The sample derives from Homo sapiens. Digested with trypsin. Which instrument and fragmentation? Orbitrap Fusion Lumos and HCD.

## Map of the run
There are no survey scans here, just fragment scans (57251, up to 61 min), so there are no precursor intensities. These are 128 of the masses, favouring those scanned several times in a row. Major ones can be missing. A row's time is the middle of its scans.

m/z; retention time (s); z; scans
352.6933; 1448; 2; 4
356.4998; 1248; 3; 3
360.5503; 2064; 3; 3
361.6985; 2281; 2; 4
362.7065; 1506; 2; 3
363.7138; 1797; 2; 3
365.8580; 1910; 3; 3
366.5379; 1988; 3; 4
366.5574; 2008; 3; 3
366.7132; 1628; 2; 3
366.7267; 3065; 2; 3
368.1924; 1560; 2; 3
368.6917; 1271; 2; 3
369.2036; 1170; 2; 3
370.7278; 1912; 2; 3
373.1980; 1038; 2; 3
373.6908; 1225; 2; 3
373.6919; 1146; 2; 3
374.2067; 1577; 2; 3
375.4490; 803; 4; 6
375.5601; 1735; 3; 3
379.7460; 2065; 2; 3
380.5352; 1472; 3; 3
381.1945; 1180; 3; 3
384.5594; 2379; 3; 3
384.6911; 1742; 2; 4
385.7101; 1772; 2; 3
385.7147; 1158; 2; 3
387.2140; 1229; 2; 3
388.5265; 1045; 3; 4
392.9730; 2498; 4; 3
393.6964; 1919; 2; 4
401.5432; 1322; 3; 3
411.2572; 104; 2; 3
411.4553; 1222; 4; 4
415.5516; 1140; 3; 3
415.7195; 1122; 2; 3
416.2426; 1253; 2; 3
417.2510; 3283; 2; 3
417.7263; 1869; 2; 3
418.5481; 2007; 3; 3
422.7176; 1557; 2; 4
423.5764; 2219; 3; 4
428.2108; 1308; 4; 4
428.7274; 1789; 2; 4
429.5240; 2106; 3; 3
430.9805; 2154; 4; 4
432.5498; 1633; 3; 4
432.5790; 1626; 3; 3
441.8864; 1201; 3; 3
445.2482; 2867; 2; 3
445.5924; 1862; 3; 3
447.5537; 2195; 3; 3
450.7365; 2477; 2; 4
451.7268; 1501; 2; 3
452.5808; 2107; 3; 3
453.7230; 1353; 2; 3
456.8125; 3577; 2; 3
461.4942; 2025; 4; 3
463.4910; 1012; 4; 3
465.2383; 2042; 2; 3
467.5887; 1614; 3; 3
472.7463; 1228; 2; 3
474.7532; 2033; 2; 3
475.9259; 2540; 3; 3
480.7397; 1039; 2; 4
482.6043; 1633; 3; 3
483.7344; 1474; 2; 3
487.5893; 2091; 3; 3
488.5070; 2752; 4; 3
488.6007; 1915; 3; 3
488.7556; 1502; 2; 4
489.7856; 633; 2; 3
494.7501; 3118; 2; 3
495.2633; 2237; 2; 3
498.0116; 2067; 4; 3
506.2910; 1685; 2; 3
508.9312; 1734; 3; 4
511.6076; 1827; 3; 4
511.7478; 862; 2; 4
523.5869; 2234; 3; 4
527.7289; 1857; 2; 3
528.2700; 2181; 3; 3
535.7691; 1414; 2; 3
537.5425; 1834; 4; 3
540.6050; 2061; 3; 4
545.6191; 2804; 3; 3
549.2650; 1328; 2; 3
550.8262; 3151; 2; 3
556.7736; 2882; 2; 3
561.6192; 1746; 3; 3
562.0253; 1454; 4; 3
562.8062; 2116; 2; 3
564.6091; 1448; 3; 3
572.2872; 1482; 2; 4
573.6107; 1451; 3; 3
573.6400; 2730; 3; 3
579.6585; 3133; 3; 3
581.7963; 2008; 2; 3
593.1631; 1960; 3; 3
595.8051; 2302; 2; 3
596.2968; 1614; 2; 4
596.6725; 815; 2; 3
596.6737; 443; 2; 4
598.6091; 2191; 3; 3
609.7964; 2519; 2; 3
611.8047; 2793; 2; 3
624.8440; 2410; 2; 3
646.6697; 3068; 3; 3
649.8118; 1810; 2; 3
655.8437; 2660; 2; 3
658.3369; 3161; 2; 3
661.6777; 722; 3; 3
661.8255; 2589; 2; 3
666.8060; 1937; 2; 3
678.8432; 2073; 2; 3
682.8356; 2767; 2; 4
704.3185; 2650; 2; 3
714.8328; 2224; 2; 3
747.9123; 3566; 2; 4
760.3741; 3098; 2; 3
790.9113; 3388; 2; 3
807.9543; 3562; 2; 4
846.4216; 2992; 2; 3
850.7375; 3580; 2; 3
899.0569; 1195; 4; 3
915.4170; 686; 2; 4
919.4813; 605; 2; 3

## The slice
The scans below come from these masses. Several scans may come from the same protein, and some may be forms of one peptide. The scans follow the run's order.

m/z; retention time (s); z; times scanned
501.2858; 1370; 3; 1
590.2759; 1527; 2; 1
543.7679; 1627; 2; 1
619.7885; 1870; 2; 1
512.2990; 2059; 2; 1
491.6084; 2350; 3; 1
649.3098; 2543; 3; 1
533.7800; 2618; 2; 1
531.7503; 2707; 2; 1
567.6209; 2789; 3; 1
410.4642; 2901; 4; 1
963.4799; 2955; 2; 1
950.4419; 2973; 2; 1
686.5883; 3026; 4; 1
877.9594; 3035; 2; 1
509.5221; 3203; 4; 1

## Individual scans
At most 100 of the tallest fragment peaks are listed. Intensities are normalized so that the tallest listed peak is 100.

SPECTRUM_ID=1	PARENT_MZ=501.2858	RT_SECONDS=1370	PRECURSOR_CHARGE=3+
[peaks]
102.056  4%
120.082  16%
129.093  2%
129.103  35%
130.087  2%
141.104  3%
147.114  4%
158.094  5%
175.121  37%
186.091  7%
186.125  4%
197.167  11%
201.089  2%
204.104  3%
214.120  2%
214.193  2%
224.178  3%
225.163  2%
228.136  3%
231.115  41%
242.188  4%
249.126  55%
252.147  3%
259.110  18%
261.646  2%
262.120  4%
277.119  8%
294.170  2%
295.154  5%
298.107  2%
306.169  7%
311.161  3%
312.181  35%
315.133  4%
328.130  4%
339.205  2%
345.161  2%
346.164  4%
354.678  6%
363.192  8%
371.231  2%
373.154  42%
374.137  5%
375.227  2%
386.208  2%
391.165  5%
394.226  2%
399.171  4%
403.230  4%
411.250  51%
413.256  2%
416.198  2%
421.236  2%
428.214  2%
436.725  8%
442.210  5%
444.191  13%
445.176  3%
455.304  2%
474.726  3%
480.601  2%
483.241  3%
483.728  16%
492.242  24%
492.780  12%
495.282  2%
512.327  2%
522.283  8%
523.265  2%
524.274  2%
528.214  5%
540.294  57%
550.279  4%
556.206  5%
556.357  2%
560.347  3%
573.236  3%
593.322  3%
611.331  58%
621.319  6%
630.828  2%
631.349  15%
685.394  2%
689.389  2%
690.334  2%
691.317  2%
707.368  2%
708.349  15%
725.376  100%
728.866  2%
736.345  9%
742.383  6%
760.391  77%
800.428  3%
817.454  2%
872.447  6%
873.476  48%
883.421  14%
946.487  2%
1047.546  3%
Matches:
- KLNVTEQEK(cam)IDK [0.35]
What each peak is: y1 at 147.114 | y3 at 375.227 | y4 at 560.347 | y5 at 689.389 | y6 at 817.454 | y7 at 946.487 | y8 at 1047.546 | y8^2 at 524.274 | y10^2 at 630.828 | b2 at 242.188 | b4 at 455.304 | b5 at 556.357 | b6 at 685.394 | y1-H2O at 129.103 | y1-NH3 at 130.087 | y6-NH3 at 800.428 | b2-H2O at 224.178 | b2-NH3 at 225.163 | b3-NH3 at 339.205 | a2 at 214.193 | precursor-H2O^3 at 495.282 | immonium E at 102.056

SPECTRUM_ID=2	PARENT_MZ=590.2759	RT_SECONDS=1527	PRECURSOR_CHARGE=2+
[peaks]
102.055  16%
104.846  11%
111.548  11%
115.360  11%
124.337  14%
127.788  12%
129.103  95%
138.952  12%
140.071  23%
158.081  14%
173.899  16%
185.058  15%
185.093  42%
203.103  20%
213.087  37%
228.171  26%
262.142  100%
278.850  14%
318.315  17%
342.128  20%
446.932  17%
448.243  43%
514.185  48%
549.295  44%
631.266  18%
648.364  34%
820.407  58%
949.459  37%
Matches:
- ETEGDVTSVKD [0.99]
What each peak is: y2 at 262.142 | y4 at 448.243 | y5 at 549.295 | y6 at 648.364 | y8 at 820.407 | y9 at 949.459 | b6 at 631.266 | b2-H2O at 213.087 | b5-H2O at 514.185 | a1 at 102.055 | a2 at 203.103 | int VK at 228.171

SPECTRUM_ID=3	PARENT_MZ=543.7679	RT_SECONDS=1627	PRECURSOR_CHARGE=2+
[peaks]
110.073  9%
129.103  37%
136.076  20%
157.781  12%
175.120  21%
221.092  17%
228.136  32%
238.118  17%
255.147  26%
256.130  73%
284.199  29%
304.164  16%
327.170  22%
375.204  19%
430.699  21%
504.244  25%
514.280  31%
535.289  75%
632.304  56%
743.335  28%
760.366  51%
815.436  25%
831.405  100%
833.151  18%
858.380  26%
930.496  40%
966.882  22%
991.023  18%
Matches: no confident match

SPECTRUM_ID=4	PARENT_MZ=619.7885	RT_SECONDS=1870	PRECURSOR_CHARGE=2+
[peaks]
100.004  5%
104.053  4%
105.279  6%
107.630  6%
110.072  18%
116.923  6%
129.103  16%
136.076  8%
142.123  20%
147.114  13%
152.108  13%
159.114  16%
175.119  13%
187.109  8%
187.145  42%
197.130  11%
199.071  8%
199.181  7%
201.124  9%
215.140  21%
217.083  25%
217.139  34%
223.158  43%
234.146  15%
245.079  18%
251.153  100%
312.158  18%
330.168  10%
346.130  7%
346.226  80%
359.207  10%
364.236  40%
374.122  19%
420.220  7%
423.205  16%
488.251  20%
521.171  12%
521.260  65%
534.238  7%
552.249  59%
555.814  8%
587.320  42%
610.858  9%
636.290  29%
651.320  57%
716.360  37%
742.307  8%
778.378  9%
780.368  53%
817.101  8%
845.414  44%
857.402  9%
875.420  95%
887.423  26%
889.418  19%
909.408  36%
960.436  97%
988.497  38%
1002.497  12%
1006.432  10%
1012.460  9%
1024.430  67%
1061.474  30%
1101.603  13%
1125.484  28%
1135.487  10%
Matches:
- LTDEEVEM(ox)TR [0.99]
What each peak is: y1 at 175.119 | y3 at 423.205 | y4 at 552.249 | y5 at 651.320 | y6 at 780.368 | y7 at 909.408 | y8 at 1024.430 | y9 at 1125.484 | b2 at 215.140 | b3 at 330.168 | y3-CH4SO at 359.207 | y4-CH4SO at 488.251 | y4-H2O at 534.238 | y5-CH4SO at 587.320 | y6-CH4SO at 716.360 | y8-CH4SO at 960.436 | y8-H2O at 1006.432 | b2-H2O at 197.130 | b3-H2O at 312.158 | a2 at 187.145 | int DEE at 374.122 | immonium M at 104.053

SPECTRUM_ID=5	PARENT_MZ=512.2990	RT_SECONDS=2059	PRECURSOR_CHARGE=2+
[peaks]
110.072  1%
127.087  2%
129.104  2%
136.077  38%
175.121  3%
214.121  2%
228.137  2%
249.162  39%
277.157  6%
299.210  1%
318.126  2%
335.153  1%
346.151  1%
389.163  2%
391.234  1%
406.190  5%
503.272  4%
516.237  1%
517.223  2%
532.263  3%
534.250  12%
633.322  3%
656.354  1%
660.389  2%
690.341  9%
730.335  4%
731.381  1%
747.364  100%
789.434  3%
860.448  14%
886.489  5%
Matches: not identified

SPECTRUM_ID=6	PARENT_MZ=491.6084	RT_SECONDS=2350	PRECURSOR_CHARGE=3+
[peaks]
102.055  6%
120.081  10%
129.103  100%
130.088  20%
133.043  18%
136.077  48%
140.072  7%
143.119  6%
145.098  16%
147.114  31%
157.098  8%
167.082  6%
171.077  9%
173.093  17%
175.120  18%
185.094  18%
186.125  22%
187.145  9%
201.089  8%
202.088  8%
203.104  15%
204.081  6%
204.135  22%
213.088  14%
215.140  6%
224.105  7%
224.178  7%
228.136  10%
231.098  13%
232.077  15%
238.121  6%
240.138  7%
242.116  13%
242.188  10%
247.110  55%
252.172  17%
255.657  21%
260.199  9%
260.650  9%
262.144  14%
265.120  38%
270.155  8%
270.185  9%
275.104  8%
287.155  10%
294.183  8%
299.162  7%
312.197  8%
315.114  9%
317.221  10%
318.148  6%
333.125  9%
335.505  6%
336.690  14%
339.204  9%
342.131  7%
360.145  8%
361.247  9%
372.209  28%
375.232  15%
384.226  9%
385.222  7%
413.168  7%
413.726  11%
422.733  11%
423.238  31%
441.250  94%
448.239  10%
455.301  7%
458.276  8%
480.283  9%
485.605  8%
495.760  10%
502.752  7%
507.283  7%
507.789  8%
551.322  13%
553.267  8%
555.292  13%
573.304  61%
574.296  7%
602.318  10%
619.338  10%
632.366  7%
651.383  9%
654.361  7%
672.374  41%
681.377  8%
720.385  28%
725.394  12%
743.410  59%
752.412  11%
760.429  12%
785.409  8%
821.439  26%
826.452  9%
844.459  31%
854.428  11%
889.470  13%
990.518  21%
Matches:
- (fo)-KLNVTEQEKIDK [0.70]
What each peak is: y1 at 147.114 | y2 at 262.144 | y3 at 375.232 | y5 at 632.366 | y6 at 760.429 | y7 at 889.470 | y8 at 990.518 | y8^2 at 495.760 | y10^2 at 602.318 | b1 at 157.098 | b2 at 270.185 | b3 at 384.226 | y1-NH3 at 130.088 | y6-NH3 at 743.410 | y6-NH3^2 at 372.209 | b2-H2O at 252.172 | a1 at 129.103 | a2 at 242.188 | precursor-H2O^3 at 485.605 | immonium E at 102.055

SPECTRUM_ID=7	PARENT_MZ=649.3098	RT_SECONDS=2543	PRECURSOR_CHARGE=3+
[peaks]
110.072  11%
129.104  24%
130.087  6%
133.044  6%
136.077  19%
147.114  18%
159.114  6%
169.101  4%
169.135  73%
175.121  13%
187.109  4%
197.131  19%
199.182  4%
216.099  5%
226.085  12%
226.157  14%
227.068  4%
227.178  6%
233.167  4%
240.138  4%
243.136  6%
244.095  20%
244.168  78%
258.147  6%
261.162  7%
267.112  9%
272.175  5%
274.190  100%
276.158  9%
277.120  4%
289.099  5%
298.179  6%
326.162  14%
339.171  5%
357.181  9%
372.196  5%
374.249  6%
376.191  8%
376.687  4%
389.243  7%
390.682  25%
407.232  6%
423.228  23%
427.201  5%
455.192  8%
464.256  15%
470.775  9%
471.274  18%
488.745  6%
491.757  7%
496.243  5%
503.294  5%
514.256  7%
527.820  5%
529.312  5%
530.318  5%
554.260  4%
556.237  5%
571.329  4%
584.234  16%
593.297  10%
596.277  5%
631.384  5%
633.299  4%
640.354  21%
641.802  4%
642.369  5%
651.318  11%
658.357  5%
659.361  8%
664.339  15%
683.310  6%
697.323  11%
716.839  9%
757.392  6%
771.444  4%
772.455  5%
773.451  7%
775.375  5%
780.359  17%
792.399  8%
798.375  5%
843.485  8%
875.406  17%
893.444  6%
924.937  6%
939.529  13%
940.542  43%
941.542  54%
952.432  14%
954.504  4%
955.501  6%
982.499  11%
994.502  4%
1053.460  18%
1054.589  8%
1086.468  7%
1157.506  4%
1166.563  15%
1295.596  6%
Matches:
- PVTSEHELTC(cam)QAEGYPK [0.99]
What each peak is: y1 at 147.114 | y2 at 244.168 | y3 at 407.232 | y4 at 464.256 | y5 at 593.297 | y6 at 664.339 | y7 at 792.399 | y8 at 952.432 | y10 at 1166.563 | y11 at 1295.596 | y12^2 at 716.839 | y15^2 at 875.406 | y16^2 at 924.937 | b2 at 197.131 | b3 at 298.179 | b5 at 514.256 | b6 at 651.318 | b6^2 at 326.162 | b7 at 780.359 | b7^2 at 390.682 | b8 at 893.444 | b9 at 994.502 | b11^2 at 641.802 | y1-H2O at 129.104 | y1-NH3 at 130.087 | y2-H2O at 226.157 | y7-NH3 at 775.375 | b5-H2O at 496.243 | b6-H2O at 633.299 | b9-H2O^2 at 488.745 | a2 at 169.135 | int EL at 243.136 | int EH at 267.112 | int C(cam)Q at 289.099 | int TSEH at 455.192 | immonium H at 110.072 | immonium C(cam) at 133.044 | immonium Y at 136.077

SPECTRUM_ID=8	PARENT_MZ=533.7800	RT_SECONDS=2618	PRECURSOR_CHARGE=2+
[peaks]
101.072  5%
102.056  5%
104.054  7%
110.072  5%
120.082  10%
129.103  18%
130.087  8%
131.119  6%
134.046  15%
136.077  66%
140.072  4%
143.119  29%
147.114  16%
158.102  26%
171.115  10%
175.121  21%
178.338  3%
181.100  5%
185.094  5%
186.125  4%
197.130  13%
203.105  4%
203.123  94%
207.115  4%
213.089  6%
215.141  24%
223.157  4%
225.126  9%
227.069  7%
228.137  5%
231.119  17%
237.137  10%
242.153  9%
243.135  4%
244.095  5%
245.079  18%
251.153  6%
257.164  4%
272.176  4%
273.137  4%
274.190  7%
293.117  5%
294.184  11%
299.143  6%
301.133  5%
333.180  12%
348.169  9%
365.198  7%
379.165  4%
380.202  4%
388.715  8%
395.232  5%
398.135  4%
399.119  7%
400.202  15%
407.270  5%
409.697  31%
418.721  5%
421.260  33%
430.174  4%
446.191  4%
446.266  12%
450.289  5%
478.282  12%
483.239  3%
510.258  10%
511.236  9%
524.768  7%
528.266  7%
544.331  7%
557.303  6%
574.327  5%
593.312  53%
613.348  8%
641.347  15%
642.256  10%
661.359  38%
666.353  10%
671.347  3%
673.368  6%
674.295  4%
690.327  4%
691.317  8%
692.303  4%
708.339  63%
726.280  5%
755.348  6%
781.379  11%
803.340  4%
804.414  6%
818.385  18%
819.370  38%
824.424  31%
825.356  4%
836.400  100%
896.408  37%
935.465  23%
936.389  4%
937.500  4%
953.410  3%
Matches:
- ELYSQLGEK [0.99]
What each peak is: y1 at 147.114 | y3 at 333.180 | y4 at 446.266 | y5 at 574.327 | y6 at 661.359 | y7 at 824.424 | y8 at 937.500 | b2 at 243.135 | y1-H2O at 129.103 | y1-NH3 at 130.087 | y5-NH3 at 557.303 | b2-H2O at 225.126 | a1 at 102.056 | a2 at 215.141 | precursor-H2O^2 at 524.768 | immonium Q at 101.072 | immonium Y at 136.077
Likely also present: MVQDGDFVR [z=2] - y1 at 175.121 | b2 at 231.119 | y2 at 274.190 | y3 at 421.260 | y5 at 593.312 | y6 at 708.339 | y7 at 836.400 | y8 at 935.465

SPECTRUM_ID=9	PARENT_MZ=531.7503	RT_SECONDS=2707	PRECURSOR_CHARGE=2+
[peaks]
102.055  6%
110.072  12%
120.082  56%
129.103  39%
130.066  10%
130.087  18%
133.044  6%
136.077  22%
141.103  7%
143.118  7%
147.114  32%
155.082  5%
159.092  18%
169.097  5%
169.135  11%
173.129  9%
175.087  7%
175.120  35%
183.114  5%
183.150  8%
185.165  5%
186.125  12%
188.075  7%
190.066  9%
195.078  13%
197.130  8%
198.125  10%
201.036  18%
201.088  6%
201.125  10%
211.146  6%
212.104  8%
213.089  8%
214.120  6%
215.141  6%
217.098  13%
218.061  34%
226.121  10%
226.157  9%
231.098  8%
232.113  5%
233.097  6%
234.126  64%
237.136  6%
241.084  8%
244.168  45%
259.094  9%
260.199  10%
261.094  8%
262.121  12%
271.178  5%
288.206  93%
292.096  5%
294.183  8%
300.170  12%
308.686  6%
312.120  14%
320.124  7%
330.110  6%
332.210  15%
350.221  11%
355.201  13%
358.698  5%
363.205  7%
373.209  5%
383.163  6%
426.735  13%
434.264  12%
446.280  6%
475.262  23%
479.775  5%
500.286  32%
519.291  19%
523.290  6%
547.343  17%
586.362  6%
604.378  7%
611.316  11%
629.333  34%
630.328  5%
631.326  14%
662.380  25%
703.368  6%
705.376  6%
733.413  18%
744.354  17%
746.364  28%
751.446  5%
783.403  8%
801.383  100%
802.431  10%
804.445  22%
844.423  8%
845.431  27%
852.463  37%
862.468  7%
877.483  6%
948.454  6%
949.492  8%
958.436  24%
Matches:
- NFGDQ(deam)PDIR [0.99]
What each peak is: y1 at 175.120 | y2 at 288.206 | y4 at 500.286 | y5 at 629.333 | y6 at 744.354 | y7 at 801.383 | y8 at 948.454 | b2 at 262.121 | y2-NH3 at 271.178 | y5-H2O at 611.316 | a2 at 234.126 | immonium F at 120.082

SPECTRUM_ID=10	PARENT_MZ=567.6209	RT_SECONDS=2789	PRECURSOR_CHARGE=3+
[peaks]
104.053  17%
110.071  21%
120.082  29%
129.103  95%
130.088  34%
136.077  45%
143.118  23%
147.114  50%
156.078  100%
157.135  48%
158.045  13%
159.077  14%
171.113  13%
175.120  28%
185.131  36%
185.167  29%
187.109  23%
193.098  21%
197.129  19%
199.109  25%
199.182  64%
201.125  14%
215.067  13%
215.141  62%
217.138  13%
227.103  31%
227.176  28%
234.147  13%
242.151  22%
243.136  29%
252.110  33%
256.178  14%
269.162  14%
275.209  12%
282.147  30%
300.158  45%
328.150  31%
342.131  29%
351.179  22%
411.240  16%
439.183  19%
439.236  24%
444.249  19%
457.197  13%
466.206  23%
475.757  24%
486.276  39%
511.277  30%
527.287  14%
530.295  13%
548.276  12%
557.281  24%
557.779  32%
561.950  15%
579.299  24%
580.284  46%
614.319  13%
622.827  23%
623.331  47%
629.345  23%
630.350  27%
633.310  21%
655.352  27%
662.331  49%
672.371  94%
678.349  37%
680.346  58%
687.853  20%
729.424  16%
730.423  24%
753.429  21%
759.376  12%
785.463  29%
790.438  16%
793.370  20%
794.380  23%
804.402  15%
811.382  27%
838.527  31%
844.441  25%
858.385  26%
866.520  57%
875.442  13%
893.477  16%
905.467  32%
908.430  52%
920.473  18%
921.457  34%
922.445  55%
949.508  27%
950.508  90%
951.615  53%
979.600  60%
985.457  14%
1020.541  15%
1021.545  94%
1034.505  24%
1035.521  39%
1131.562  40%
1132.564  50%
Matches:
- (fo)-EGLELPEDEEEKKK [0.40]
What each peak is: y1 at 147.114 | y2 at 275.209 | y6 at 790.438 | y7 at 905.467 | y8 at 1034.505 | y9 at 1131.562 | y10^2 at 622.827 | b1 at 158.045 | b2 at 215.067 | b3 at 328.150 | b4 at 457.197 | y1-H2O at 129.103 | y1-NH3 at 130.088 | y9-H2O^2 at 557.281 | y9-NH3^2 at 557.779 | y10-NH3^2 at 614.319 | y11-H2O^2 at 678.349 | b4-H2O at 439.183 | a3 at 300.158 | precursor-NH3^3 at 561.950 | y9+i at 1132.564

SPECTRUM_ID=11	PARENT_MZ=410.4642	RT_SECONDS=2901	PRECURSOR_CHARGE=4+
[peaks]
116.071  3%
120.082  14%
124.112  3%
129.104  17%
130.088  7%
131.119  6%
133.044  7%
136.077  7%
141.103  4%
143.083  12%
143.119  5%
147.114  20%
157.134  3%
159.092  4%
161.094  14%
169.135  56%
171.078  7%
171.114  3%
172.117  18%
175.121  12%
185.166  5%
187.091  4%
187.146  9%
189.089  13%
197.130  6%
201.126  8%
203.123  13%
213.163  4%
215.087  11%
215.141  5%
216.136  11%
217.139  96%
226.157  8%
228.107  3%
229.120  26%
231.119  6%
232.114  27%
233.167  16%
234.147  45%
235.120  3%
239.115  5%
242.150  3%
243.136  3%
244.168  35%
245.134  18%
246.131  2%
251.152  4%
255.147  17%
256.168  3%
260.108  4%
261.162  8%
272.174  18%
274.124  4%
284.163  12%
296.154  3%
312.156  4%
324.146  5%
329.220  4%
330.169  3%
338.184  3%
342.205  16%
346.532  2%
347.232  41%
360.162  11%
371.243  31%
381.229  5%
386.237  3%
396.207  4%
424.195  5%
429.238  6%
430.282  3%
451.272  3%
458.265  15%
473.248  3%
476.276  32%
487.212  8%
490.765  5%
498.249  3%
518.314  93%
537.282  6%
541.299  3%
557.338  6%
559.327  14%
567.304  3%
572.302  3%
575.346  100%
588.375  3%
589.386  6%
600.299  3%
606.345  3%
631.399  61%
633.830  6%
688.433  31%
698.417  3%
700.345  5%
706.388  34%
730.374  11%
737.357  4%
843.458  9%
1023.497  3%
Matches:
- IC(cam)VANTHLYWHPK [0.90]
What each peak is: y1 at 147.114 | y2 at 244.168 | y3 at 381.229 | y4 at 567.304 | y4^2 at 284.163 | y5 at 730.374 | y6 at 843.458 | y7^2 at 490.765 | y10^2 at 633.830 | b2 at 274.124 | b12^3 at 498.249 | y1-H2O at 129.104 | y1-NH3 at 130.088 | y2-H2O at 226.157 | a2 at 246.131 | immonium C(cam) at 133.044 | immonium Y at 136.077 | immonium W at 159.092

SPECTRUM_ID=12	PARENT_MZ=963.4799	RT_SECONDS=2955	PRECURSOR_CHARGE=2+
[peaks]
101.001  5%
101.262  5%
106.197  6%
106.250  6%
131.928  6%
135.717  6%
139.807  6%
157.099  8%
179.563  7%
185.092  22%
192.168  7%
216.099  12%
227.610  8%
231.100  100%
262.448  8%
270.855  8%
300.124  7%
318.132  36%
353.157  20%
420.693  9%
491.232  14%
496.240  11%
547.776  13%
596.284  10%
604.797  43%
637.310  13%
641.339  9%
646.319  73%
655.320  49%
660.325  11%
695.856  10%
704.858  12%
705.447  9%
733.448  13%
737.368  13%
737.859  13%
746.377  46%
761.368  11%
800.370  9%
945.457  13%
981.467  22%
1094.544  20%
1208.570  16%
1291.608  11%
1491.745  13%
Matches:
- TNHIGHTGYLNTVTVSPD [0.99]
What each peak is: y2 at 231.100 | y3 at 318.132 | b2 at 216.099 | b3 at 353.157 | b6 at 660.325 | b7 at 761.368 | b9 at 981.467 | b9^2 at 491.232 | b10 at 1094.544 | b10^2 at 547.776 | b11 at 1208.570 | b11^2 at 604.797 | b12^2 at 655.320 | b13^2 at 704.858 | y3-H2O at 300.124 | b11-NH3^2 at 596.284 | b12-H2O at 1291.608 | b12-H2O^2 at 646.319 | b13-H2O^2 at 695.856 | b14-H2O at 1491.745 | b14-H2O^2 at 746.377 | int SP-CO at 157.099 | int SP at 185.092

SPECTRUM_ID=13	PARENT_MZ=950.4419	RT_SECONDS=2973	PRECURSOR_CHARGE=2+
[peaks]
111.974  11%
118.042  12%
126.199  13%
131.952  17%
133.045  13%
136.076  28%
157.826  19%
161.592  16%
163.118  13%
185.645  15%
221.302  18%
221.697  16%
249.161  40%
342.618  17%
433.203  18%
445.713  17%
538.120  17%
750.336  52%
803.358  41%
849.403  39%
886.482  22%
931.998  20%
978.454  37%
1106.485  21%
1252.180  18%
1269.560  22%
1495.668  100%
Matches:
- LYQPEYQEVSTEEQ(deam)R [0.95]
What each peak is: y3 at 433.203 | y6 at 750.336 | y7 at 849.403 | y8 at 978.454 | y9 at 1106.485 | y10 at 1269.560 | y12 at 1495.668 | y13-H2O^2 at 803.358 | a2 at 249.161 | immonium Y at 136.076

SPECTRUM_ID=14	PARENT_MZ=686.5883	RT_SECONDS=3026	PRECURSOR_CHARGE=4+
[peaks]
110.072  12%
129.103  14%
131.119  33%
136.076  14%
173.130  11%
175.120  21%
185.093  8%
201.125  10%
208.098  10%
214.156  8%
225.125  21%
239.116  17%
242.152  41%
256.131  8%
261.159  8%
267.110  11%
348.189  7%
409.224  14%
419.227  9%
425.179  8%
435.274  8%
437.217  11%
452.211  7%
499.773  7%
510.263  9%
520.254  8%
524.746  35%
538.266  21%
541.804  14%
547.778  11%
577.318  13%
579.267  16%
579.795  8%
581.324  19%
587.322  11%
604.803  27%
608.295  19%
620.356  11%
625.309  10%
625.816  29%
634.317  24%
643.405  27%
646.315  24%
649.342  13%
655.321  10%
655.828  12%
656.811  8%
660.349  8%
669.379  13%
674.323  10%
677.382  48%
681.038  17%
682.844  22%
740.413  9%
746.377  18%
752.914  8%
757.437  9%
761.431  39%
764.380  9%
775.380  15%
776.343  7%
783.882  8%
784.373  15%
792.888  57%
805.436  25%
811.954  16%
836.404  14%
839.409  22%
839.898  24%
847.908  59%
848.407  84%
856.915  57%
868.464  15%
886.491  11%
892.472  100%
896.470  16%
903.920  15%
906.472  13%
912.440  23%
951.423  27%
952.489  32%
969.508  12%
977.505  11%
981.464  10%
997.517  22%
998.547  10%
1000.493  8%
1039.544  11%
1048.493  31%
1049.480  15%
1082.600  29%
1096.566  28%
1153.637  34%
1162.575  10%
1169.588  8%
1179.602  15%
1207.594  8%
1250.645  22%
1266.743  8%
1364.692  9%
Compared with scan 12, the neutral mass is about 817.38 Da heavier. Recurring here: scan 12's b9, b10^2, b11^2 and b12^2. Shifted by that mass: that scan's y2 to 1048.493 (y11 here).
Matches:
- TNHIGHTGYLNTVTVSPDGSLC(cam)ASGGK [0.90]
What each peak is: y3 at 261.159 | y4 at 348.189 | y5 at 419.227 | y6 at 579.267 | y9 at 836.404 | y10 at 951.423 | y11 at 1048.493 | y11^2 at 524.746 | b9 at 981.464 | b10^2 at 547.778 | b11^2 at 604.803 | b12^2 at 655.321 | b12^3 at 437.217 | y1-H2O at 129.103 | y7-H2O at 674.323 | b12-H2O^2 at 646.315 | b14-H2O^2 at 746.377 | b16-H2O^2 at 839.409 | b16-NH3^2 at 839.898 | immonium H at 110.072 | immonium Y at 136.076 | b12^2+i at 655.828

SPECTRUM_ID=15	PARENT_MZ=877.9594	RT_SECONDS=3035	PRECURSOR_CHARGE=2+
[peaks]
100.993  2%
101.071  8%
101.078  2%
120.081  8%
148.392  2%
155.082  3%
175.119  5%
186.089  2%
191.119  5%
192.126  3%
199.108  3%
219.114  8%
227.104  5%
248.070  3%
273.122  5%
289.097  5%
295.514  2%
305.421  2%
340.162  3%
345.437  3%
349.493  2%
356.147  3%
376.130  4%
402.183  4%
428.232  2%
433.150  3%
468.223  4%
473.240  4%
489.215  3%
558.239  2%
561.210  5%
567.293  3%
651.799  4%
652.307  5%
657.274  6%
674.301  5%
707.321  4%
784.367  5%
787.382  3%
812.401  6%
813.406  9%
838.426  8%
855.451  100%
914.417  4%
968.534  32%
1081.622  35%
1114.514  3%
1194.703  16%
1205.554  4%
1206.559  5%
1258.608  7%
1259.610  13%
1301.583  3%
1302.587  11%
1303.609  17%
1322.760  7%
Matches:
- ANSC(cam)QIIIPQNQVNR [0.99]
What each peak is: y1 at 175.119 | y7 at 855.451 | y7^2 at 428.232 | y8 at 968.534 | y9 at 1081.622 | y10 at 1194.703 | y11 at 1322.760 | b2 at 186.089 | b3 at 273.122 | b4 at 433.150 | b5 at 561.210 | b6 at 674.301 | b7 at 787.382 | y7-NH3 at 838.426 | b6-NH3 at 657.274 | int SC(cam) at 248.070 | int C(cam)Q at 289.097 | int PQN at 340.162 | int SC(cam)Q at 376.130 | int C(cam)QI at 402.183 | int PQNQ at 468.223 | int SC(cam)QI at 489.215 | int PQNQV at 567.293 | immonium Q at 101.071

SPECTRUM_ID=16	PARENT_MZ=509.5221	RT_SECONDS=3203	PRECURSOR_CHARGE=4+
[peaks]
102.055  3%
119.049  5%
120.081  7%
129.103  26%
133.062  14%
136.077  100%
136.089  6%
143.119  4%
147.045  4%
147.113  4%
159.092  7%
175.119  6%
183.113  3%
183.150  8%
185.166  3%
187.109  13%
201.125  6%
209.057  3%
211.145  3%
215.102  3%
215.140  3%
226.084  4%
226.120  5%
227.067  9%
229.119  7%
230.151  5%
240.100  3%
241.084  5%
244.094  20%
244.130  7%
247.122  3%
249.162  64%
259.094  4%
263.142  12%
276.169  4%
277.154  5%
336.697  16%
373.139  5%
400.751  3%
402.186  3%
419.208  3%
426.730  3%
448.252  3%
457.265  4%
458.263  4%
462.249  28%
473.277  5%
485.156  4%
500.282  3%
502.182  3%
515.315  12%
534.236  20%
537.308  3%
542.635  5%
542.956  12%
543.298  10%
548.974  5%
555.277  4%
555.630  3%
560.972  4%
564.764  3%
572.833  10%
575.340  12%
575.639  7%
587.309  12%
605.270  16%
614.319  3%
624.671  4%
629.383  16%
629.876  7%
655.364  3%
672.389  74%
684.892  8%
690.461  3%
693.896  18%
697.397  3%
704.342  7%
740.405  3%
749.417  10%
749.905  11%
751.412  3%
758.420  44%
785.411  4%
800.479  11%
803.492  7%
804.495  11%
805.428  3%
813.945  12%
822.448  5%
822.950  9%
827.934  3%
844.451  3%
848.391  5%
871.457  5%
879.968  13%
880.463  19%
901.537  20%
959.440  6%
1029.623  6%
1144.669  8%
Matches:
- YIDQEELN(deam)KTKPIWTR [0.99]
What each peak is: y1 at 175.119 | y2 at 276.169 | y3 at 462.249 | y4 at 575.340 | y5 at 672.389 | y5^2 at 336.697 | y6 at 800.479 | y6^2 at 400.751 | y7 at 901.537 | y8 at 1029.623 | y8^2 at 515.315 | y9 at 1144.669 | y9^2 at 572.833 | y10^2 at 629.383 | y11^2 at 693.896 | y12^2 at 758.420 | y13^2 at 822.448 | y14^2 at 879.968 | y15^3 at 624.671 | b2 at 277.154 | b14^2 at 880.463 | b14^3 at 587.309 | y5-NH3 at 655.364 | y11-H2O^2 at 684.892 | y12-H2O^2 at 749.417 | y12-NH3^2 at 749.905 | y13-NH3^2 at 813.945 | b14-H2O^2 at 871.457 | a2 at 249.162 | int PI-CO at 183.150 | int ID-CO at 201.125 | int PI at 211.145 | int ID at 229.119 | int KT at 230.151 | int EE-H2O at 241.084 | int DQ at 244.094 | int N(deam)K at 244.130 | int EE at 259.094 | int DQE at 373.139 | int LN(deam)KT at 458.263 | int N(deam)KTK at 473.277 | int DQEE at 502.182 | immonium E at 102.055 | immonium Y at 136.077 | immonium W at 159.092 | y13^2+i at 822.950

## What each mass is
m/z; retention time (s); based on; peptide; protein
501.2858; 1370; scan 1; KLNVTEQEK(cam)IDK (only a guess); ENO1, if the peptide is right
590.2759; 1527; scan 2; ETEGDVTSVKD; CCT8
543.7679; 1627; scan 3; unlabelled; -
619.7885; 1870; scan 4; LTDEEVEM(ox)TR; PMPCA
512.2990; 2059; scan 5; unlabelled; -
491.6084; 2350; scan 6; (fo)-KLNVTEQEKIDK (uncertain); ENO1, if the peptide is right
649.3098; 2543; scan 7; PVTSEHELTC(cam)QAEGYPK; CD274
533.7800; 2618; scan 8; ELYSQLGEK; NELFB
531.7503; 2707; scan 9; NFGDQ(deam)PDIR; SF3B3
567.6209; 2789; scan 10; (fo)-EGLELPEDEEEKKK (only a guess); HSP90AB1 (or a close relative), if the peptide is right
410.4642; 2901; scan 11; IC(cam)VANTHLYWHPK; PDE12
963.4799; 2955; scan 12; TNHIGHTGYLNTVTVSPD; RACK1
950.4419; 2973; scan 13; LYQPEYQEVSTEEQ(deam)R; HYOU1
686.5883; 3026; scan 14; TNHIGHTGYLNTVTVSPDGSLC(cam)ASGGK; RACK1
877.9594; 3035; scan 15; ANSC(cam)QIIIPQNQVNR; GDI2 (or a close relative)
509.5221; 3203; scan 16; YIDQEELN(deam)KTKPIWTR; HSP90AB1 (or a close relative)

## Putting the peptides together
- Scans 12 and 14: 2 peptides of Small ribosomal subunit protein RACK1 (RACK1, P63244). These scans cover residues 186-212 of its 317 residues.